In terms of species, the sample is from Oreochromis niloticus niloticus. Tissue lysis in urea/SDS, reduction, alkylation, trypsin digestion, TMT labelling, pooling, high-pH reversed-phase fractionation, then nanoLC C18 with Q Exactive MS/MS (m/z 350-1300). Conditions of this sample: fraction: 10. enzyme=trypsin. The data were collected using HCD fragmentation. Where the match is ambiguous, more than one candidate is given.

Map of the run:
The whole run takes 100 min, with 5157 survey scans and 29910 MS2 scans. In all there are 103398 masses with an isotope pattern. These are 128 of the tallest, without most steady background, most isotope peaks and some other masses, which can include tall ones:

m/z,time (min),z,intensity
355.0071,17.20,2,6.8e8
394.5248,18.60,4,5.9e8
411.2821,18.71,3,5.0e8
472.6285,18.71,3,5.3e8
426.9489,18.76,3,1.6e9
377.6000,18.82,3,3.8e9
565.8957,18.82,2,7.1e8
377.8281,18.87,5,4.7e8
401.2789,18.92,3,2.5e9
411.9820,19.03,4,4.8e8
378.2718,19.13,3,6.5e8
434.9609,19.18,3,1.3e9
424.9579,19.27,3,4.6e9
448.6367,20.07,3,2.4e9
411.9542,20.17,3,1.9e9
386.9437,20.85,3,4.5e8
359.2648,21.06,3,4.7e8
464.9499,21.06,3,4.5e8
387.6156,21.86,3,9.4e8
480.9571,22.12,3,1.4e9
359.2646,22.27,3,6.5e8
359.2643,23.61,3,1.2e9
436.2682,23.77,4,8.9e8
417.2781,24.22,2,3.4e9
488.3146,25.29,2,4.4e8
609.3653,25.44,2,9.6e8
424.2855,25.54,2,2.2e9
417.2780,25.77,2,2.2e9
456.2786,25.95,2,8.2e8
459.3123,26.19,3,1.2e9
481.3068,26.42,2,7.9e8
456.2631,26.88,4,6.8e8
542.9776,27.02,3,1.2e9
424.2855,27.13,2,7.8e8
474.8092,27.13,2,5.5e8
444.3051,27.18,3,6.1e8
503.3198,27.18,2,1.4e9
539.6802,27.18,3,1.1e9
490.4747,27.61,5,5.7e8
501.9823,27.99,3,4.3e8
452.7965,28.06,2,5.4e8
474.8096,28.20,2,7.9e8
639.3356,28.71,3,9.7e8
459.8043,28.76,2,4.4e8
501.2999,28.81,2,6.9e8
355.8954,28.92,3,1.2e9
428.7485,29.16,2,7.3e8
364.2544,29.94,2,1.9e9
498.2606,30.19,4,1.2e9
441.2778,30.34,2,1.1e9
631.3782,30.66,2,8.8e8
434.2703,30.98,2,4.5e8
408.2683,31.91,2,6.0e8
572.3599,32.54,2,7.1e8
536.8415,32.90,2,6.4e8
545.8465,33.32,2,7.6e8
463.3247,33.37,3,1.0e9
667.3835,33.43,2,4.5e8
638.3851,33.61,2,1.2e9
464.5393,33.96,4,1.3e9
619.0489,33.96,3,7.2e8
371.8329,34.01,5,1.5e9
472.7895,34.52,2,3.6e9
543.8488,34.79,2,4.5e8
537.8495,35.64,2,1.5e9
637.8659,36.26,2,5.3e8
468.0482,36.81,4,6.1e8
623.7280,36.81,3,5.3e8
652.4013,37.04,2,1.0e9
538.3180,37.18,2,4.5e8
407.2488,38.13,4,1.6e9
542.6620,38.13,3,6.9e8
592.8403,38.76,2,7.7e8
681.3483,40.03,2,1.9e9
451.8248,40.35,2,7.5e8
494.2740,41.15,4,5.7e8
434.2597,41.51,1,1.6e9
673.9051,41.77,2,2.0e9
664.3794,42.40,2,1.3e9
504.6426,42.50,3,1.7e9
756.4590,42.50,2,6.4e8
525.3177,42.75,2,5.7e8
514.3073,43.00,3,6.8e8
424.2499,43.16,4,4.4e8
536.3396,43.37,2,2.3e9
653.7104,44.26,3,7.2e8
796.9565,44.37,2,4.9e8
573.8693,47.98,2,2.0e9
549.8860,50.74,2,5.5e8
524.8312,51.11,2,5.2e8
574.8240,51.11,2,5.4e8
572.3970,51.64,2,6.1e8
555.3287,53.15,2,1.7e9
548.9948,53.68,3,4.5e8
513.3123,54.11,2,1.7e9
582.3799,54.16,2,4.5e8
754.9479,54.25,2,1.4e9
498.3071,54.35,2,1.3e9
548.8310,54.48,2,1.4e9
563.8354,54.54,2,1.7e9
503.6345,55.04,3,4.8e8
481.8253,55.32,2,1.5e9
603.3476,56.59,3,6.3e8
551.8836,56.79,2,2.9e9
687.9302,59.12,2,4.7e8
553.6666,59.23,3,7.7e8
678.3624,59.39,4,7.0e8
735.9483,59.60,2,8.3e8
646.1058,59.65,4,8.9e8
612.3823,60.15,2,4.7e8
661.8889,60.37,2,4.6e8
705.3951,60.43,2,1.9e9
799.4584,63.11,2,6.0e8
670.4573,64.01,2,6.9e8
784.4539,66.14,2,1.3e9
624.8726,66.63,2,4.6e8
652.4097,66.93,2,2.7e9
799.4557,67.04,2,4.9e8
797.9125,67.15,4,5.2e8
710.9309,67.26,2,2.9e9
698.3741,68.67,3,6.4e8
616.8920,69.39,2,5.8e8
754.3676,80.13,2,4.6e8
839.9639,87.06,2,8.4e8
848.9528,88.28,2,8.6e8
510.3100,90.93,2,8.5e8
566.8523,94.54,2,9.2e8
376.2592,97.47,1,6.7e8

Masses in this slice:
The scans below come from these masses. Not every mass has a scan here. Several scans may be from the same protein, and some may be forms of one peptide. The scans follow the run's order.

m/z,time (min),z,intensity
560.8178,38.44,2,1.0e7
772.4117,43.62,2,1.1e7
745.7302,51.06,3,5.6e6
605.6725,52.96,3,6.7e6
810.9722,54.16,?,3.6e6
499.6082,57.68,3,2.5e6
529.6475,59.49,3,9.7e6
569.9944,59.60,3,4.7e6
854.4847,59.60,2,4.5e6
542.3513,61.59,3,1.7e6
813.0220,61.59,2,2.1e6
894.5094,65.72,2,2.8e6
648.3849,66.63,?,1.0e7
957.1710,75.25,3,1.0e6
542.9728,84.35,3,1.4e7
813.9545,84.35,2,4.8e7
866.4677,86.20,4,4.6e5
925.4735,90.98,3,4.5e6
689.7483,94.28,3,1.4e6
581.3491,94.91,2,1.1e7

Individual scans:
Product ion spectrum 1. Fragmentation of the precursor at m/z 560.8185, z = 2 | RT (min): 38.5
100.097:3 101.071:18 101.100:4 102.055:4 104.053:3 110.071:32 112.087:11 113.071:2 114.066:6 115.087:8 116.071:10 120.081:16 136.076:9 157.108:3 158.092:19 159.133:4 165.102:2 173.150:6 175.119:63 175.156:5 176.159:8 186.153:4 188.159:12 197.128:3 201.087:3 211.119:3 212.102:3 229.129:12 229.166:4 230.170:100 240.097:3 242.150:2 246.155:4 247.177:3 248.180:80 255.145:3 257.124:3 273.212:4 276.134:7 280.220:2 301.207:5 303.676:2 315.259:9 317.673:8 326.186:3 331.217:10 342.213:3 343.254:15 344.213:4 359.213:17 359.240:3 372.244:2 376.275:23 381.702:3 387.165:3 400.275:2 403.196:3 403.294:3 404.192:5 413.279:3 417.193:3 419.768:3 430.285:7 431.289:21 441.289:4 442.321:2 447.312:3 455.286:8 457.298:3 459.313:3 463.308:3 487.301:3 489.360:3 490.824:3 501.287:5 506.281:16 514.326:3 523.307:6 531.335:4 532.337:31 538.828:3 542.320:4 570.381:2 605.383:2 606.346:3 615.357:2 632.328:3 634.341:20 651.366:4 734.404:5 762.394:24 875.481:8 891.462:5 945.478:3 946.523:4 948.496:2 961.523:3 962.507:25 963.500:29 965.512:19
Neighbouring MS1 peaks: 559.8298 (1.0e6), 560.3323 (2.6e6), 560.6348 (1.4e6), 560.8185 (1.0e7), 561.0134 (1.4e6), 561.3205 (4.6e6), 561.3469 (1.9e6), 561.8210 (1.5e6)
Ranking:
#1 [TMT6plex]-EFQQLAR (0.98)
From: Medium-chain specific acyl-CoA dehydrogenase, mitochondrial (ACADM, A0A669ERA7)
Fragment annotation: 230.170 = cleaved tag, 175.119 = y1+, 762.394 = b4+, 634.341 = b3+, 158.092 = y1-NH3+, 101.071 = imm. Q, 359.213 = b1+, 506.281 = b2+, 120.081 = imm. F, 229.129 = y2-NH3+, 112.087 = imm. R-NH3, 331.217 = a1+, 875.481 = b5+, 734.404 = a4+, 404.192 = FQQ internal, 246.155 = y2+, 102.055 = imm. E, 946.523 = b6+, 157.108 = y1-H2O+, 342.213 = y3-NH3+, 606.346 = a3+, 487.301 = y4+, 359.240 = y3+, 615.357 = y5+

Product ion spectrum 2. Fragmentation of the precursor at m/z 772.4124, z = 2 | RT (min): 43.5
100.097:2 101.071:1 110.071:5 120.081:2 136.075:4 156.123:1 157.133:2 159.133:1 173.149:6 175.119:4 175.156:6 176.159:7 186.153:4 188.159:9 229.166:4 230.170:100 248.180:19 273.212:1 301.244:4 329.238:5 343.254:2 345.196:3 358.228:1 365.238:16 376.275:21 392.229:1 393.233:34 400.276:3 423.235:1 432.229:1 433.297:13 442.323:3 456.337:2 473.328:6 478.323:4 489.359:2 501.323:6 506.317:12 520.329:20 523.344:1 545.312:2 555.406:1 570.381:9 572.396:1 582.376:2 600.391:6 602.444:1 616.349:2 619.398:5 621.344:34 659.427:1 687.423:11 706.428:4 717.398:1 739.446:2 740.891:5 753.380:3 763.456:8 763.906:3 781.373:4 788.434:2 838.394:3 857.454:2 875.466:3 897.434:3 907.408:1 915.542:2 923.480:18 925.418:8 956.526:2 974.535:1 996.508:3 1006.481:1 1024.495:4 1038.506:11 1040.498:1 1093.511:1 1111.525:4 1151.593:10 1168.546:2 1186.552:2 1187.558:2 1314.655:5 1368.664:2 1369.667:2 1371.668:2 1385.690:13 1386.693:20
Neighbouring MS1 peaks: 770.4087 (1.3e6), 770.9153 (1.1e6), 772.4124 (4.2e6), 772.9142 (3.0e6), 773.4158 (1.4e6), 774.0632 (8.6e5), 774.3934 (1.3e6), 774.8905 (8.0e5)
Ranking:
#1 [TMT6plex]-YIDC[Carbamidomethyl]GSVSGK[TMT6plex] (0.99)
From: NPC intracellular cholesterol transporter 2 (NPC2, I3KWC0)
Fragment annotation: 230.170 = cleaved tag, 621.344 = b3+, 393.233 = b1+, 376.275 = y1+, 520.329 = y3+, 923.480 = y7+, 365.238 = a1+, 433.297 = y2+, 506.317 = b2+, 1038.506 = y8+, 1151.593 = y9+, 763.456 = y6+, 619.398 = y4+, 1024.495 = b7+, 781.373 = b4+, 1111.525 = b8+, 478.323 = a2+, 136.075 = imm. Y, 706.428 = y5+, 838.394 = b5+, 753.380 = a4+, 763.906 = parent-NH3++, 1168.546 = b9+, 907.408 = b6-H2O+, 1093.511 = b8-H2O+, 1006.481 = b7-H2O+

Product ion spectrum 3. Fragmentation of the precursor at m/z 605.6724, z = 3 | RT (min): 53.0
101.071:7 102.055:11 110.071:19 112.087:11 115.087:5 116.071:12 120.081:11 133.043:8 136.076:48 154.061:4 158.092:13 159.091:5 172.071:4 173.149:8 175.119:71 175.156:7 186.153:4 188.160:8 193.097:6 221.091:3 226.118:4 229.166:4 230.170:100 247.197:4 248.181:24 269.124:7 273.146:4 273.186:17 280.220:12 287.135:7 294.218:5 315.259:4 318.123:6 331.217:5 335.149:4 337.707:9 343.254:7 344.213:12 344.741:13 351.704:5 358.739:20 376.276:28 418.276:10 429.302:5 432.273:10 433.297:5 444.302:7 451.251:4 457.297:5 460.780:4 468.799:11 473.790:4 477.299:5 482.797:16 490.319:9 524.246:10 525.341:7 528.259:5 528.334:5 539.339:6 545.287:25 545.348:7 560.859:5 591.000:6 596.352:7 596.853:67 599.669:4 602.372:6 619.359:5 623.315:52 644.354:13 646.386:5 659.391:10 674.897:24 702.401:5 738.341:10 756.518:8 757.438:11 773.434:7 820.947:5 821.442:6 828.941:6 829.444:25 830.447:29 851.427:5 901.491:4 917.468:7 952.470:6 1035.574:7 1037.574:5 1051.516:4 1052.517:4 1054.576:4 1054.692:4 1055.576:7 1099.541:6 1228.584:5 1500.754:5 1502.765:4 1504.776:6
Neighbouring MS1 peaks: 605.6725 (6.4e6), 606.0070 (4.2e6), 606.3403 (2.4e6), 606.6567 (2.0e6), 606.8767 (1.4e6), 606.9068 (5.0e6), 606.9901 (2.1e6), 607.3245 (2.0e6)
Ranking:
#1 [TMT6plex]-K[TMT6plex]EFTIDVGYER (0.99)
From: Actin related protein 3 (LOC100711948, A0A669DH91)
Fragment annotation: 230.170 = cleaved tag, 175.119 = y1+, 596.853 = b6++, 623.315 = y5+, 136.076 = imm. Y, 674.897 = b8++, 358.739 = b2++, 482.797 = b4++, 158.092 = y1-NH3+, 112.087 = imm. R-NH3, 102.055 = imm. E, 120.081 = imm. F, 432.273 = b3++, 524.246 = y4+, 738.341 = y6+, 287.135 = y2-NH3+, 539.339 = b5++, 1099.541 = y9+, 821.442 = b10++ 13C, 952.470 = y8+, 646.386 = b7++, 294.218 = b1++, 851.427 = y7+, 1228.584 = y10+, 820.947 = b10++, 599.669 = parent-H2O+++, 473.790 = b4-H2O++

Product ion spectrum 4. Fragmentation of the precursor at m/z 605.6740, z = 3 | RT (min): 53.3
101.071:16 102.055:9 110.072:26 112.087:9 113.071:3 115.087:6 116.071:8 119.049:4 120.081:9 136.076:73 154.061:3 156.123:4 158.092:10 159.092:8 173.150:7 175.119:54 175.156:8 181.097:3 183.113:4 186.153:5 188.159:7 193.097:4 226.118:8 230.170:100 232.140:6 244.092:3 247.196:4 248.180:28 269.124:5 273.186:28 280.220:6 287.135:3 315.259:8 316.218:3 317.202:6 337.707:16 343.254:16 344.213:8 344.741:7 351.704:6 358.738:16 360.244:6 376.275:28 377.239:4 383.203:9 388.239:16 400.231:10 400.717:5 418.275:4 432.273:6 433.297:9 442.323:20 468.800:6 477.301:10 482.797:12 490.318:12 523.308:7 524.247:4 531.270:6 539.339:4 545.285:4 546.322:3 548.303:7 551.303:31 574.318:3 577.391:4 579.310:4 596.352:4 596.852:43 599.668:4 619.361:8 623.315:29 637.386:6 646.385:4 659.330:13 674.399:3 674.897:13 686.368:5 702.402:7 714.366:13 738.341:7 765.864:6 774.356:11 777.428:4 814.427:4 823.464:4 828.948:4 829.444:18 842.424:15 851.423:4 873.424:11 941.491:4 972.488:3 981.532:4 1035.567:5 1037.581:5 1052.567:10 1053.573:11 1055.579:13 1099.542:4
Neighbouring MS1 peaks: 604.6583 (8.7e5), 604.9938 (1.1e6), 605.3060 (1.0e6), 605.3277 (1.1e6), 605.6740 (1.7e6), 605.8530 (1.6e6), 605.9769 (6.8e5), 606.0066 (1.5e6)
The same precursor as scan 3 and at about the same time. Shared peaks include that scan's b7++, b8++, y1+, y4+, y5+, y6+, y7+ and y9+.
Ranking:
#1 [TMT6plex]-K[TMT6plex]EFTIDVGYER (0.99)
From: Actin related protein 3 (LOC100711948, A0A669DH91)
Fragment annotation: 230.170 = cleaved tag, 136.076 = imm. Y, 175.119 = y1+, 596.852 = b6++, 623.315 = y5+, 358.738 = b2++, 674.897 = b8++, 482.797 = b4++, 158.092 = y1-NH3+, 120.081 = imm. F, 112.087 = imm. R-NH3, 102.055 = imm. E, 738.341 = y6+, 637.386 = b7-H2O++, 432.273 = b3++, 1099.542 = y9+, 539.339 = b5++, 851.423 = y7+, 646.385 = b7++, 524.247 = y4+, 599.668 = parent-H2O+++, 287.135 = y2-NH3+

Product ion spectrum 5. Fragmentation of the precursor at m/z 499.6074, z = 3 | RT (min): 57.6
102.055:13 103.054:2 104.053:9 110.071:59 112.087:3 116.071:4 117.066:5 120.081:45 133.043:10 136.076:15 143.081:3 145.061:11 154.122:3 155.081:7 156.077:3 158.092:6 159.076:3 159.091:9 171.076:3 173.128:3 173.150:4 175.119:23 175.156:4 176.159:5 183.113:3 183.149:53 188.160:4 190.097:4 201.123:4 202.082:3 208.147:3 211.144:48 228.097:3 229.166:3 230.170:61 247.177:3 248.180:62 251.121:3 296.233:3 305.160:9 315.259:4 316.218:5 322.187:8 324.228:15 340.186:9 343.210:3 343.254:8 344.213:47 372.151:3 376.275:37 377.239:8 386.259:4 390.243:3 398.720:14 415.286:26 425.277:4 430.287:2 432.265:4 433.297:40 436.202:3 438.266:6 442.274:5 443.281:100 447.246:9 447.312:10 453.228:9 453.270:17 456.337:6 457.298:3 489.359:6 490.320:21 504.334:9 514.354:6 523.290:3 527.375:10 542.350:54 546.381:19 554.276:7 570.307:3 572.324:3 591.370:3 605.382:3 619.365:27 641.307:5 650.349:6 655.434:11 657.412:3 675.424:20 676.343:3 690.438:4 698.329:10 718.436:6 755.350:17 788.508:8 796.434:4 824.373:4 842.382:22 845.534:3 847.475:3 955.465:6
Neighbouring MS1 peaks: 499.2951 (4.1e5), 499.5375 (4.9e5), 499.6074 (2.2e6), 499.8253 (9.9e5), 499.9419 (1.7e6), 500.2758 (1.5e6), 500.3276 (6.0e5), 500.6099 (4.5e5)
Ranking:
#1 [TMT6plex]-NVVLSGGSTMFR (0.99)
From: Actin related protein 3 (LOC100711948, A0A669DH91)
Fragment annotation: 443.281 = b2+, 230.170 = cleaved tag, 542.350 = b3+, 344.213 = b1+, 120.081 = imm. F, 415.286 = a2+, 175.119 = y1+, 842.382 = y8+, 755.350 = y7+, 655.434 = b4+, 698.329 = y6+, 104.053 = imm. M, 305.160 = y2-NH3+, 453.228 = y3+, 322.187 = y2+, 554.276 = y4+, 955.465 = y9+, 514.354 = a3+, 158.092 = y1-NH3+, 316.218 = a1+, 641.307 = y5+, 824.373 = y8-H2O+, 112.087 = imm. R-NH3, 202.082 = SGG internal, 436.202 = y3-NH3+

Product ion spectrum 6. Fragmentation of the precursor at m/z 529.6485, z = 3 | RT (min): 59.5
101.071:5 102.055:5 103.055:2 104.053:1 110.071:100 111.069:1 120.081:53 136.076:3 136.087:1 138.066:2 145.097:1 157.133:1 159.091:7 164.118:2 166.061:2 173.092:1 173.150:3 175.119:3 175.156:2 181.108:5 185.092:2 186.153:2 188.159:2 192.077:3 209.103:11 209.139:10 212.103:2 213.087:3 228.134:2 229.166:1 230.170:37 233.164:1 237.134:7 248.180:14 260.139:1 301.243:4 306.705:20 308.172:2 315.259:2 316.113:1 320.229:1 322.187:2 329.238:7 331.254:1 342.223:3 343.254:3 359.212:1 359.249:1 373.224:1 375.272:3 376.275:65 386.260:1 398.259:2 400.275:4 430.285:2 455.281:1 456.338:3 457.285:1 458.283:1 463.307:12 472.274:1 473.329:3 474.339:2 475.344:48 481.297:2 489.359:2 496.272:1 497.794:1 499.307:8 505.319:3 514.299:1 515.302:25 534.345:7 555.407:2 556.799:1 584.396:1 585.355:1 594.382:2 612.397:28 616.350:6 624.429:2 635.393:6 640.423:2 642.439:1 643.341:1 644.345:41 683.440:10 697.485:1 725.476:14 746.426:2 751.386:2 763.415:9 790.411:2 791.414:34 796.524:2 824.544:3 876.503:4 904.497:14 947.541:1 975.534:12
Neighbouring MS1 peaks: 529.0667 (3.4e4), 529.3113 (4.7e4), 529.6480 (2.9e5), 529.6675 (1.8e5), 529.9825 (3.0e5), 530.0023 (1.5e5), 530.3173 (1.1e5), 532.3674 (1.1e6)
Ranking:
#1 [TMT6plex]-VADEFLAHVK[TMT6plex] (0.99)
From: Complement component C9 (c9, I3JYR0)
Fragment annotation: 110.071 = imm. H, 376.275 = y1+, 120.081 = imm. F, 475.344 = y2+, 644.345 = b4+, 230.170 = cleaved tag, 791.414 = b5+, 612.397 = y3+, 515.302 = b3+, 306.705 = y3++, 904.497 = b6+, 975.534 = b7+, 209.103 = AH internal, 209.139 = HV-CO internal, 683.440 = y4+, 763.415 = a5+, 329.238 = b1+, 237.134 = HV internal, 616.350 = a4+, 102.055 = imm. E, 181.108 = AH-CO internal, 400.275 = b2+, 301.243 = a1+, 876.503 = a6+, 342.223 = y4++, 308.172 = AHV internal, 322.187 = LAH internal, 796.524 = y5+, 359.249 = y1-NH3+, 556.799 = b8++, 947.541 = a7+, 316.113 = ADE internal

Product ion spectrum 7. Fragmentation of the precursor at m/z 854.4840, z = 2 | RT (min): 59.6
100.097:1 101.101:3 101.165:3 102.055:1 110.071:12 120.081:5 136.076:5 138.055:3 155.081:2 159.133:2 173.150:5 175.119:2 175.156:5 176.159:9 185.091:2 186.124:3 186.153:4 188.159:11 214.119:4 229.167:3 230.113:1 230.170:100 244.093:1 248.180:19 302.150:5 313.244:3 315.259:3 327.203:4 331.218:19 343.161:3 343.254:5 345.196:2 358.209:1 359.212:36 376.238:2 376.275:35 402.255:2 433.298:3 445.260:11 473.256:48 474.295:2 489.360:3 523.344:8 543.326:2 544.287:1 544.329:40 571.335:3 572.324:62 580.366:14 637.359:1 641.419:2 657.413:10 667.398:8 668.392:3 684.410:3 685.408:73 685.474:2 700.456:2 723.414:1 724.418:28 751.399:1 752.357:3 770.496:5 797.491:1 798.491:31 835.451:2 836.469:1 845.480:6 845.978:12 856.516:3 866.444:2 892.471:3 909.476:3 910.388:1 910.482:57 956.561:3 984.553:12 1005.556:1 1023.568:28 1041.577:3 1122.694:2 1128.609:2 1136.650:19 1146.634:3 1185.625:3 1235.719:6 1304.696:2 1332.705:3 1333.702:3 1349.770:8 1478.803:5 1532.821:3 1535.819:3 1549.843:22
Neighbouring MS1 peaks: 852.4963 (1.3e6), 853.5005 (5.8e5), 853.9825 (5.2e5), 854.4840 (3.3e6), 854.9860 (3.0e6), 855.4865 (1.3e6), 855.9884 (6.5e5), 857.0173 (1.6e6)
Ranking:
#1 [TMT6plex]-ENVLIGEGSGFK[TMT6plex] (0.99)
From: Medium-chain specific acyl-CoA dehydrogenase, mitochondrial (ACADM, A0A669ERA7)
Fragment annotation: 230.170 = cleaved tag, 685.408 = b4+, 572.324 = b3+, 910.482 = y7+, 473.256 = b2+, 544.329 = a3+, 359.212 = b1+, 376.275 = y1+, 798.491 = b5+, 724.418 = y5+, 1023.568 = y8+, 1136.650 = y9+, 331.218 = a1+, 580.366 = y3+, 984.553 = b7+, 845.978 = parent-NH3++, 445.260 = a2+, 657.413 = a4+, 667.398 = y4+, 523.344 = y2+, 1349.770 = y11+, 845.480 = parent-H2O++, 1235.719 = y10+, 770.496 = a5+, 120.081 = imm. F, 327.203 = NVL internal, 214.119 = NV internal, 186.124 = NV-CO internal, 1333.702 = b11+ 13C, 956.561 = a7+, 1185.625 = b10+, 1332.705 = b11+, 892.471 = y7-H2O+, 1041.577 = b8+, 835.451 = y6-H2O+, 1128.609 = b9+, 1304.696 = a11+, 102.055 = imm. E, 244.093 = GEG internal, 1005.556 = y8-H2O+

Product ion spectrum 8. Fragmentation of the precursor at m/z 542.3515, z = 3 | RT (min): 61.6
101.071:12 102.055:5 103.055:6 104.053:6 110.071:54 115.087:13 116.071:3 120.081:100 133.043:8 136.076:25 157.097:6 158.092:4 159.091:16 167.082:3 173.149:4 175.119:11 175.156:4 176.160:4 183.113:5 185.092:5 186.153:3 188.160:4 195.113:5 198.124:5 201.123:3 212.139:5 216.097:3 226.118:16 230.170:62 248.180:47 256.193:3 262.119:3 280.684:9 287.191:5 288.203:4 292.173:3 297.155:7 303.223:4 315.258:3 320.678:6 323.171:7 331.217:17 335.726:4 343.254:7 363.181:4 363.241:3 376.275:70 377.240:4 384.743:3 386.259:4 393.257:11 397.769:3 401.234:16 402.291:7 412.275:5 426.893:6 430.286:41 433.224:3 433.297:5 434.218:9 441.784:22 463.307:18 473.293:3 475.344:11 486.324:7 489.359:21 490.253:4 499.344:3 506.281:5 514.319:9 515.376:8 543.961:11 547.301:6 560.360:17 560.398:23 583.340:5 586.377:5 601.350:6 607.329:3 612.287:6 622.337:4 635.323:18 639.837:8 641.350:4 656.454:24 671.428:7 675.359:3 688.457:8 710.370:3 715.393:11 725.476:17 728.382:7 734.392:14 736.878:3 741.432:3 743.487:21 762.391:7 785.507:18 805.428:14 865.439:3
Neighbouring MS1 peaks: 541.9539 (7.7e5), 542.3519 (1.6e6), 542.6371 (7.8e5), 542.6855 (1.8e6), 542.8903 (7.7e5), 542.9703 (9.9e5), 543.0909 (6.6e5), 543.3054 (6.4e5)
Ranking:
#1 [TMT6plex]-TVILSPPQALK[TMT6plex] (0.99)
From: Neural cell adhesion molecule L1 (l1cama, I3K200)
Fragment annotation: 376.275 = y1+, 230.170 = cleaved tag, 430.286 = b2+, 656.454 = b4+, 560.398 = y3+, 441.784 = y6++, 489.359 = y2+, 743.487 = b5+, 785.507 = y5+, 725.476 = b5-H2O+, 331.217 = b1+, 101.071 = imm. Q, 393.257 = y5++, 688.457 = y4+, 515.376 = a3+, 323.171 = PPQ internal, 402.291 = a2+, 671.428 = y4-NH3+, 297.155 = PQA internal, 412.275 = b2-H2O+, 303.223 = a1+, 384.743 = y5-NH3++

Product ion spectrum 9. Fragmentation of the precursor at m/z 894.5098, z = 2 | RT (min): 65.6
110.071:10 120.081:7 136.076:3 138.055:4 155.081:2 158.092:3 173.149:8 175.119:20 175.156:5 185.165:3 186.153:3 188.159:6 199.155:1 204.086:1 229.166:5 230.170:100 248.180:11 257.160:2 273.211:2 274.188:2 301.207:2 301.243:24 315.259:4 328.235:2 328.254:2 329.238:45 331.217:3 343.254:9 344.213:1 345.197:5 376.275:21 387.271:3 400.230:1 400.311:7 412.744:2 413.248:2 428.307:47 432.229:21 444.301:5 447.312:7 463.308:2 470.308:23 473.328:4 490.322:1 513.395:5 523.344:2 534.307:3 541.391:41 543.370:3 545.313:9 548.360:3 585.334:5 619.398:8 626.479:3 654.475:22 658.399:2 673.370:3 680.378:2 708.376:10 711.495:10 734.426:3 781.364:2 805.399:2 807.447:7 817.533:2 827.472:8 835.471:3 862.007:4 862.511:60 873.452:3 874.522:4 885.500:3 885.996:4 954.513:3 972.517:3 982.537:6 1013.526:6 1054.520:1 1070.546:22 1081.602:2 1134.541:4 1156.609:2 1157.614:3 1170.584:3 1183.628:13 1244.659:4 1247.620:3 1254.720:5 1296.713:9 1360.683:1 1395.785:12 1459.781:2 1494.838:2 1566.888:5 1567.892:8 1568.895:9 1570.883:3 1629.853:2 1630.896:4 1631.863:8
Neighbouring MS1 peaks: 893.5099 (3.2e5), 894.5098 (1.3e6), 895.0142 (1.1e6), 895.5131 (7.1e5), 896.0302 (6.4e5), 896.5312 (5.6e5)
Ranking:
#1 [TMT6plex]-VVILGPTTEDM[Oxidation]LVR (0.75)
#2 something unlisted (0.25)
Fragment annotation: 230.170 = cleaved tag, 862.511 = parent-CH4SO++, 428.307 = b2+, 329.238 = b1+, 541.391 = b3+, 301.243 = a1+, 470.308 = y4-CH4SO+, 1070.546 = y10-CH4SO+, 654.475 = b4+, 175.119 = y1+, 1183.628 = y11-CH4SO+, 1395.785 = y13-CH4SO+, 711.495 = b5+, 1296.713 = y12-CH4SO+, 400.311 = a2+, 1013.526 = y9-CH4SO+, 1254.720 = b10+, 513.395 = a3+, 585.334 = y5-CH4SO+, 1134.541 = y10+, 885.996 = parent-NH3++, 534.307 = y4+, 885.500 = parent-H2O++, 387.271 = y3+, 626.479 = a4+, 1247.620 = y11+, 158.092 = y1-NH3+, 1459.781 = y13+, 274.188 = y2+, 257.160 = y2-NH3+

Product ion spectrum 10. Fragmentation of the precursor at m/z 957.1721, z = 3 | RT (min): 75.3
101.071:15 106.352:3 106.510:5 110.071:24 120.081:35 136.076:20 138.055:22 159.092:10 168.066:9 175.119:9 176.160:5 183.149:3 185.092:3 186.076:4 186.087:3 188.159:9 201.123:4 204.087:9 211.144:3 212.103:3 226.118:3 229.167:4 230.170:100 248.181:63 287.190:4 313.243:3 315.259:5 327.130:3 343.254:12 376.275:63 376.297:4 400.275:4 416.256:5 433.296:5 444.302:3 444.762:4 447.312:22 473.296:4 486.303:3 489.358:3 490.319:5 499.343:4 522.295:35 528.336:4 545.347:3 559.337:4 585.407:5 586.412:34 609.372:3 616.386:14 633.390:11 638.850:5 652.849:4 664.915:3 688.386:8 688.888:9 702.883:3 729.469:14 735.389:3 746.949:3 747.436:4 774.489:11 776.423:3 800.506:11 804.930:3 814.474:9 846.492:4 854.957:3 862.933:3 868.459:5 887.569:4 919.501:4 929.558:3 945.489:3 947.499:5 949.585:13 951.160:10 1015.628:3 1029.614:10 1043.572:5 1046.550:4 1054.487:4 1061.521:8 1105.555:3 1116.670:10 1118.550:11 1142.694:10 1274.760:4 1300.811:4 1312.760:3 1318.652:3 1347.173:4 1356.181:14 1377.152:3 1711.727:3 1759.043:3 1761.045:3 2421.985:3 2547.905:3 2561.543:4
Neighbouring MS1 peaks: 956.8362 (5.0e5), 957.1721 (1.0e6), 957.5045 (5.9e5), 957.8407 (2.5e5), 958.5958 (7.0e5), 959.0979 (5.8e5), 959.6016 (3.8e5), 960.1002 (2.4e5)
Ranking: none found

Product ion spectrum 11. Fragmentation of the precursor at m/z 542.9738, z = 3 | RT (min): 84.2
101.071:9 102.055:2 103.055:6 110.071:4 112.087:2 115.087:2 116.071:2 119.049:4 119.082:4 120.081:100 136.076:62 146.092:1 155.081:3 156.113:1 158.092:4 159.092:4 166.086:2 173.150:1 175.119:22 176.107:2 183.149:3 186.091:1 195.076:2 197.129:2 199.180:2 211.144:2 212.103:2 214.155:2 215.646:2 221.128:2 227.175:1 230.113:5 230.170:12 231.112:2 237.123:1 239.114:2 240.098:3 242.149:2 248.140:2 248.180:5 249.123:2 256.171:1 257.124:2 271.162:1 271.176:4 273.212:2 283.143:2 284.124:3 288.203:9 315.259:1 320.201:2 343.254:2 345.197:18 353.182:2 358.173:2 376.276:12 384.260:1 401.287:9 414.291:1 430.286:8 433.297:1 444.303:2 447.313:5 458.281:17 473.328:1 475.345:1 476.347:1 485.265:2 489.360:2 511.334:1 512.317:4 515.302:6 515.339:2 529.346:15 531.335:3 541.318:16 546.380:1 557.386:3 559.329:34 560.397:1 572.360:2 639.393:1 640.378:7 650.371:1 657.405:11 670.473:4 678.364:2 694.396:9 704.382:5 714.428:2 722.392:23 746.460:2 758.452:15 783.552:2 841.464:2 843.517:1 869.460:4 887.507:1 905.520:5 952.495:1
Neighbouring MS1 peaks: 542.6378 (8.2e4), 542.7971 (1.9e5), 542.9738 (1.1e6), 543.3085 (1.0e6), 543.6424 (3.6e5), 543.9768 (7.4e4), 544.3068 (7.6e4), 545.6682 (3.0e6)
Ranking:
#1 [TMT6plex]-DITYFTQQLLR (0.99)
From: Actin related protein 3 (LOC100711948, A0A669DH91)
Fragment annotation: 120.081 = imm. F, 136.076 = imm. Y, 559.329 = b3+, 722.392 = b4+, 175.119 = y1+, 345.197 = b1+, 458.281 = b2+, 541.318 = b3-H2O+, 758.452 = y6+, 529.346 = y4+, 230.170 = cleaved tag, 657.405 = y5+, 288.203 = y2+, 694.396 = a4+, 101.071 = imm. Q, 401.287 = y3+, 430.286 = a2+, 640.378 = y5-NH3+, 704.382 = b4-H2O+, 230.113 = TQ internal, 905.520 = y7+, 869.460 = b5+, 271.176 = y2-NH3+, 158.092 = y1-NH3+, 512.317 = y4-NH3+, 531.335 = a3+, 358.173 = TQQ internal, 214.155 = QL-CO internal, 212.103 = TQ-H2O internal, 257.124 = QQ internal, 841.464 = a5+, 249.123 = FT internal, 231.112 = FT-H2O internal, 199.180 = LL-CO internal, 242.149 = QL internal, 112.087 = imm. R-NH3, 221.128 = FT-CO internal, 887.507 = y7-H2O+, 511.334 = y4-H2O+, 227.175 = LL internal, 952.495 = b6-H2O+, 384.260 = y3-NH3+

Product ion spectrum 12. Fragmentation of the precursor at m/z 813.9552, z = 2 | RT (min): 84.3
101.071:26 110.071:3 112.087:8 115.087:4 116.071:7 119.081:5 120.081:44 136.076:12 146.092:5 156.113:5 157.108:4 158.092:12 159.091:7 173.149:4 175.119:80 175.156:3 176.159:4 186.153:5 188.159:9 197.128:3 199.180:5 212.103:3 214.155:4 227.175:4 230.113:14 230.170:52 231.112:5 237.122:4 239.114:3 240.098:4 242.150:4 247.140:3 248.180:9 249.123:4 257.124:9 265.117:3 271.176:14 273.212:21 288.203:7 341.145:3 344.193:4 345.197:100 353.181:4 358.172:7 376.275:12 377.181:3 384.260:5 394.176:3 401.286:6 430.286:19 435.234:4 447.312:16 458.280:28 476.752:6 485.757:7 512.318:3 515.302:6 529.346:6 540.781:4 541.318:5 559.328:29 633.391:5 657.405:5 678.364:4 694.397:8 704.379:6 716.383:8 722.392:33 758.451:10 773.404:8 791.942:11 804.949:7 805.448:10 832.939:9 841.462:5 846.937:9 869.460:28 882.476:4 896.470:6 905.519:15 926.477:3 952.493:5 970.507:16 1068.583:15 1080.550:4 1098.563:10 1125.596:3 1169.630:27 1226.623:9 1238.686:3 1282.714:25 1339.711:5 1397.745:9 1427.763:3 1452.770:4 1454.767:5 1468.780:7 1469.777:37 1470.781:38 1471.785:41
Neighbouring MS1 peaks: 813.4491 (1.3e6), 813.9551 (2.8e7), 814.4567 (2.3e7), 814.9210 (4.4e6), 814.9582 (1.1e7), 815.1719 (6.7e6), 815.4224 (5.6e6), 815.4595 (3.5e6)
Same neutral mass as scan 11, in a different charge state and at about the same time. Recurring here: that scan's b5+, y1+, y2+, y3+, y4+, y5+, y6+ and y7+.
Ranking:
#1 [TMT6plex]-DITYFTQQLLR (0.99)
From: Actin related protein 3 (LOC100711948, A0A669DH91)
Fragment annotation: 345.197 = b1+, 175.119 = y1+, 230.170 = cleaved tag, 120.081 = imm. F, 722.392 = b4+, 559.328 = b3+, 458.280 = b2+, 869.460 = b5+, 1169.630 = y9+, 101.071 = imm. Q, 1282.714 = y10+, 430.286 = a2+, 970.507 = b6+, 1068.583 = y8+, 905.519 = y7+, 230.113 = TQ internal, 271.176 = y2-NH3+, 158.092 = y1-NH3+, 136.076 = imm. Y, 1098.563 = b7+, 758.451 = y6+, 805.448 = parent-NH3++, 1226.623 = b8+, 257.124 = QQ internal, 694.397 = a4+, 112.087 = imm. R-NH3, 804.949 = parent-H2O++, 288.203 = y2+, 358.172 = TQQ internal, 704.379 = b4-H2O+, 529.346 = y4+, 401.286 = y3+, 952.493 = b6-H2O+, 657.405 = y5+, 541.318 = b3-H2O+, 841.462 = a5+, 1339.711 = b9+, 199.180 = LL-CO internal, 384.260 = y3-NH3+, 231.112 = FT-H2O internal, 242.150 = QL internal, 249.123 = FT internal, 237.122 = TY-CO internal, 157.108 = y1-H2O+, 227.175 = LL internal, 1080.550 = b7-H2O+, 214.155 = QL-CO internal, 212.103 = TQ-H2O internal, 377.181 = FTQ internal, 512.318 = y4-NH3+, 265.117 = TY internal

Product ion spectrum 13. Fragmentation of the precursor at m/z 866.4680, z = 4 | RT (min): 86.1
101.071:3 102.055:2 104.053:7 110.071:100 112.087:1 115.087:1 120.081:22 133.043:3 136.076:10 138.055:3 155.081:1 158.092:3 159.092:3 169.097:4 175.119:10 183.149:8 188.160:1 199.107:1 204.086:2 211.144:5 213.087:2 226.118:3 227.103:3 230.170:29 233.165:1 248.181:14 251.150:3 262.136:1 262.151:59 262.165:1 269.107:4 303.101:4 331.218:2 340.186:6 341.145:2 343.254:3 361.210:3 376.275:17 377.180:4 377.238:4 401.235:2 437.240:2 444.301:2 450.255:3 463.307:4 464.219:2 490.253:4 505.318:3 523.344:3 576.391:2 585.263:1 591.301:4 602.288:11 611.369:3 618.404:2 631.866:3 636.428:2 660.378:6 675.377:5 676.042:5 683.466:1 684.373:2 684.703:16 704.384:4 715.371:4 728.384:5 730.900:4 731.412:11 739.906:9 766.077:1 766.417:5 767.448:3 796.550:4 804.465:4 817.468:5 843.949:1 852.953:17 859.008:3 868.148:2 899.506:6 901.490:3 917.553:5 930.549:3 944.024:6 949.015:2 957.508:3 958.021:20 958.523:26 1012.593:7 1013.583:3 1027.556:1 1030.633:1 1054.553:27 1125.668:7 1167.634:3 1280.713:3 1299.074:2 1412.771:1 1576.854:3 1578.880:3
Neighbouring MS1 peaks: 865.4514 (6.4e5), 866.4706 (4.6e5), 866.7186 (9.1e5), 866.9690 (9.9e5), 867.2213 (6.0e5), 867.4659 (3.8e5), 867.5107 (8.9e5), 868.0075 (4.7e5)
Ranking:
#1 [TMT6plex]-TITDAPALLHSEPEPIHMLIPLEIPGAN[Deamidated]SR (0.99)
From: Complement component C9 (c9, I3JYR0)
Fragment annotation: 110.071 = imm. H, 262.151 = y2+, 230.170 = cleaved tag, 1054.553 = y10+, 958.523 = b16++ 13C, 958.021 = b16++, 852.953 = b14++, 684.703 = b17+++, 731.412 = b5+, 602.288 = y6+, 175.119 = y1+, 739.906 = b12++, 183.149 = PI-CO internal, 1012.593 = b8+, 104.053 = imm. M, 1125.668 = b9+, 899.506 = b7+, 340.186 = EPI internal, 660.378 = b4+, 211.144 = PI internal, 675.377 = b11++, 728.384 = b18+++, 269.107 = HM internal, 715.371 = y7+, 377.180 = y3+, 730.900 = b12-H2O++, 169.097 = AP internal, 1167.634 = y11+, 158.092 = y1-NH3+, 957.508 = y9+, 1280.713 = y12+, 226.118 = PGA internal, 631.866 = b10++, 227.103 = EP internal, 251.150 = LH internal, 102.055 = imm. E, 437.240 = PEPI internal, 444.301 = b2+, 949.015 = b16-H2O++, 341.145 = PGAN[Deamidated] internal, 331.218 = b1+, 112.087 = imm. R-NH3, 585.263 = y6-NH3+, 766.077 = b19+++, 199.107 = EP-CO internal, 843.949 = b14-H2O++, 155.081 = PG internal

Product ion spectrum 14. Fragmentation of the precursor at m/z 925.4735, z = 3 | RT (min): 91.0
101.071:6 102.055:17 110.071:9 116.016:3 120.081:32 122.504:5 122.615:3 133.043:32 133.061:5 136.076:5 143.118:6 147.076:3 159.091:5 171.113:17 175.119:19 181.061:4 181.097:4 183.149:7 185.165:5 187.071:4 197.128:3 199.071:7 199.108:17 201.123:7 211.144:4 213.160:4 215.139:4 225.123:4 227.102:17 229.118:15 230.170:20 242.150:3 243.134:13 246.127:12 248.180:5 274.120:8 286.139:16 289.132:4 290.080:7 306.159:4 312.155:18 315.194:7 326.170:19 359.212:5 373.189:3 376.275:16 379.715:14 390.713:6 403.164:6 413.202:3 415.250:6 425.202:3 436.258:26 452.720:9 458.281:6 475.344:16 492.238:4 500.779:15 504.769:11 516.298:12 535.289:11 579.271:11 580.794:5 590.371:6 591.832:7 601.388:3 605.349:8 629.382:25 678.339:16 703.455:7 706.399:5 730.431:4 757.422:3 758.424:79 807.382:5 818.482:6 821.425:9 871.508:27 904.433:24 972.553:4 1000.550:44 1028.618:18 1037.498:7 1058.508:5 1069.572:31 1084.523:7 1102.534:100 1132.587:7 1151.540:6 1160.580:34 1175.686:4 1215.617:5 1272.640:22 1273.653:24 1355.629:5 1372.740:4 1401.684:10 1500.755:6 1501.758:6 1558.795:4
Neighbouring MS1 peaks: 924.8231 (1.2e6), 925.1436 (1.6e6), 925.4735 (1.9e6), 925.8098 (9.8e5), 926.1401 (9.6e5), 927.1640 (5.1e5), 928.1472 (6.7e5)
Ranking:
#1 [TMT6plex]-GQTLELEC[Carbamidomethyl]IVEGLPTPEVSWMR as its M+1 isotope (0.99)
From: Neural cell adhesion molecule L1 (l1cama, I3K200)
Fragment annotation: 1102.534 = y9+, 758.424 = b5+, 1000.550 = b7+, 1160.580 = b8+, 133.043 = imm. C(cam), 871.508 = b6+, 629.382 = b4+, 904.433 = y7+, 1273.653 = y11+ 13C, 1272.640 = y11+, 230.170 = cleaved tag, 175.119 = y1+, 326.170 = PEV internal, 102.055 = imm. E, 171.113 = GL internal, 227.102 = PE internal, 199.108 = PT internal, 678.339 = y5+, 286.139 = VEG internal, 229.118 = VE internal, 243.134 = LE internal, 246.127 = C[Carbamidomethyl]I-CO internal, 516.298 = b3+, 579.271 = y4+, 1401.684 = y12+, 452.720 = y7++, 274.120 = C[Carbamidomethyl]I internal, 1084.523 = y9-H2O+, 1132.587 = a8+, 183.149 = LP-CO internal, 201.123 = VE-CO internal, 290.080 = EC[Carbamidomethyl] internal, 1501.758 = y13+ 13C, 415.250 = b2+, 143.118 = GL-CO internal, 101.071 = imm. Q, 403.164 = LEC[Carbamidomethyl] internal, 1500.755 = y13+, 1215.617 = y10+, 185.165 = IV-CO internal, 159.091 = imm. W, 807.382 = y6+, 306.159 = y2+, 215.139 = TL internal, 213.160 = IV internal, 1558.795 = b12+, 730.431 = a5+, 289.132 = y2-NH3+, 1372.740 = b10+, 181.097 = PT-H2O internal, 225.123 = LE-H2O internal, 211.144 = LP internal, 492.238 = y3+, 187.071 = EG internal, 972.553 = a7+, 413.202 = PEVS internal, 425.202 = PTPE internal, 373.189 = C[Carbamidomethyl]IV internal, 601.388 = a4+, 197.128 = TL-H2O internal

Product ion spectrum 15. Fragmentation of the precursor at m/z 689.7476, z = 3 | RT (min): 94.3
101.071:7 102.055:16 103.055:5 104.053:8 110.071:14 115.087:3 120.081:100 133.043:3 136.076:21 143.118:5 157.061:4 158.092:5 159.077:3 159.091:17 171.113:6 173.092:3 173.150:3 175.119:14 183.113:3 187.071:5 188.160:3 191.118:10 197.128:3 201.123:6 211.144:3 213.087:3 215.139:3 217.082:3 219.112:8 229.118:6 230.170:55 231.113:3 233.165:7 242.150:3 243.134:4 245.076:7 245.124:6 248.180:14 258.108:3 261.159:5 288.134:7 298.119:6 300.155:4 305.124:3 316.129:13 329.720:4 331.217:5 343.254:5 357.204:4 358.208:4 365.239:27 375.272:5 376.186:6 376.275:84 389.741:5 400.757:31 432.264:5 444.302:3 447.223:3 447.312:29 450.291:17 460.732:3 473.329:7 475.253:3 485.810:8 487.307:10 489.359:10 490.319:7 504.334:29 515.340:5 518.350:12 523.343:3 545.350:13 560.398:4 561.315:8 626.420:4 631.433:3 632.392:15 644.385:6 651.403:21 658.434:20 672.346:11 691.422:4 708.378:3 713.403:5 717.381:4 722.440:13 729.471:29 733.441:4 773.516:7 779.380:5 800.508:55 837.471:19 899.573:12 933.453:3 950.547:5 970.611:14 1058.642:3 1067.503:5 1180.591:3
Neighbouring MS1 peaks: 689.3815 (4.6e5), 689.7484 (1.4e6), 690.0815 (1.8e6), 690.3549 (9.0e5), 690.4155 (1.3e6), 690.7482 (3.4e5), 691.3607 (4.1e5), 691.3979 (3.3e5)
Ranking:
#1 [TMT6plex]-TTILAAVAFLDAFQK[TMT6plex] (0.99)
From: MTSS I-BAR domain containing 2a (MTSS2, I3JW60)
Fragment annotation: 120.081 = imm. F, 376.275 = y1+, 800.508 = b6+, 230.170 = cleaved tag, 504.334 = y2+, 729.471 = b5+, 651.403 = y3+, 658.434 = b4+, 837.471 = y5+, 970.611 = b8+, 545.350 = b3+, 722.440 = y4+, 899.573 = b7+, 487.307 = y2-NH3+, 191.118 = AF-CO internal, 219.112 = AF internal, 101.071 = imm. Q, 233.165 = FL-CO internal, 201.123 = LD-CO internal, 376.186 = FLD internal, 229.118 = LD internal, 171.113 = AV internal, 950.547 = y6+, 187.071 = DA internal, 331.217 = b1+, 261.159 = FL internal, 432.264 = b2+, 143.118 = AV-CO internal, 300.155 = LDA internal, 159.077 = DA-CO internal, 215.139 = TI internal, 197.128 = TI-H2O internal, 242.150 = AAV internal, 447.223 = AFLD internal

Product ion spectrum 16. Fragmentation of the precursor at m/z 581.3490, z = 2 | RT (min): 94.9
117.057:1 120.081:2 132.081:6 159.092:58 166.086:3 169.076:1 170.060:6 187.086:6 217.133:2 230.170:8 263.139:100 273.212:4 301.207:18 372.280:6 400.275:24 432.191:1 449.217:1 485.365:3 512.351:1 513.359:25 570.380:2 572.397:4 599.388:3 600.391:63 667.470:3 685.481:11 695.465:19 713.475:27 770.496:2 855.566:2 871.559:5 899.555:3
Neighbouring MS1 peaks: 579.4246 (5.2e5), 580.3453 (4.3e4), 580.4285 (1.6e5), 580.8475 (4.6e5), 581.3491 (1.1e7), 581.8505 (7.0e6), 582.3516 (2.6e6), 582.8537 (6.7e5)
Ranking:
#1 [TMT6plex]-AVLSLWPF (0.99)
From: Neural cell adhesion molecule L1 (l1cama, I3K200)
Fragment annotation: 263.139 = y2+, 600.391 = b4+, 159.092 = imm. W, 713.475 = b5+, 513.359 = b3+, 400.275 = b2+, 695.465 = b5-H2O+, 301.207 = b1+, 685.481 = a5+, 230.170 = cleaved tag, 372.280 = a2+, 871.559 = a6+, 572.397 = a4+, 273.212 = a1+, 166.086 = y1+, 899.555 = b6+, 485.365 = a3+, 120.081 = imm. F, 449.217 = y3+

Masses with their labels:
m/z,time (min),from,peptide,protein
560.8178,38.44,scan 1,[TMT6plex]-EFQQLAR,ACADM
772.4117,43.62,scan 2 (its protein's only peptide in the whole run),[TMT6plex]-YIDC[Carbamidomethyl]GSVSGK[TMT6plex],NPC2 (rests on one peptide)
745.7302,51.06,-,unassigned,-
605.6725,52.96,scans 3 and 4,[TMT6plex]-K[TMT6plex]EFTIDVGYER,Actin related protein 3 (A0A669DH91)
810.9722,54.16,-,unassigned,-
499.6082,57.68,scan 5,[TMT6plex]-NVVLSGGSTMFR,Actin related protein 3 (A0A669DH91)
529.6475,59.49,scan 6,[TMT6plex]-VADEFLAHVK[TMT6plex],Complement component C9 (I3JYR0)
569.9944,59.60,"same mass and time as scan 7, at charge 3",[TMT6plex]-ENVLIGEGSGFK[TMT6plex],ACADM
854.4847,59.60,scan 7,[TMT6plex]-ENVLIGEGSGFK[TMT6plex],ACADM
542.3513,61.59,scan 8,[TMT6plex]-TVILSPPQALK[TMT6plex],l1cama
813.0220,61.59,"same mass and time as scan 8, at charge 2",[TMT6plex]-TVILSPPQALK[TMT6plex],l1cama
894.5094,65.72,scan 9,[TMT6plex]-VVILGPTTEDM[Oxidation]LVR (uncertain),-
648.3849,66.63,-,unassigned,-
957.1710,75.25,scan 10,unassigned,-
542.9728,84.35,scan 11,[TMT6plex]-DITYFTQQLLR,Actin related protein 3 (A0A669DH91)
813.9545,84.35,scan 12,[TMT6plex]-DITYFTQQLLR,Actin related protein 3 (A0A669DH91)
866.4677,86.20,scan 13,[TMT6plex]-TITDAPALLHSEPEPIHMLIPLEIPGAN[Deamidated]SR,Complement component C9 (I3JYR0)
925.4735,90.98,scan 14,[TMT6plex]-GQTLELEC[Carbamidomethyl]IVEGLPTPEVSWMR as its M+1 isotope,l1cama
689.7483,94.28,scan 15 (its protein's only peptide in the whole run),[TMT6plex]-TTILAAVAFLDAFQK[TMT6plex],MTSS2 (rests on one peptide)
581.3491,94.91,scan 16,[TMT6plex]-AVLSLWPF,l1cama

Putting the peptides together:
- Scans 1 and 7: 2 peptides of Medium-chain specific acyl-CoA dehydrogenase, mitochondrial (ACADM, A0A669ERA7). These scans cover residues 54-60 and 275-286 of its 436 residues.
- Scans 3, 4, 5, 11 and 12: 3 peptides of Actin related protein 3 (LOC100711948, A0A669DH91). These scans cover residues 210-220, 276-286 and 329-340 of its 429 residues.
- Scans 6 and 13: 2 peptides of Complement component C9 (c9, I3JYR0). These scans cover residues 297-306 and 445-474 of its 586 residues.
- Scans 8, 14 and 16: 3 peptides of Neural cell adhesion molecule L1 (l1cama, I3K200). These scans cover residues 230-251, 457-467 and 612-619 of its 1111 residues.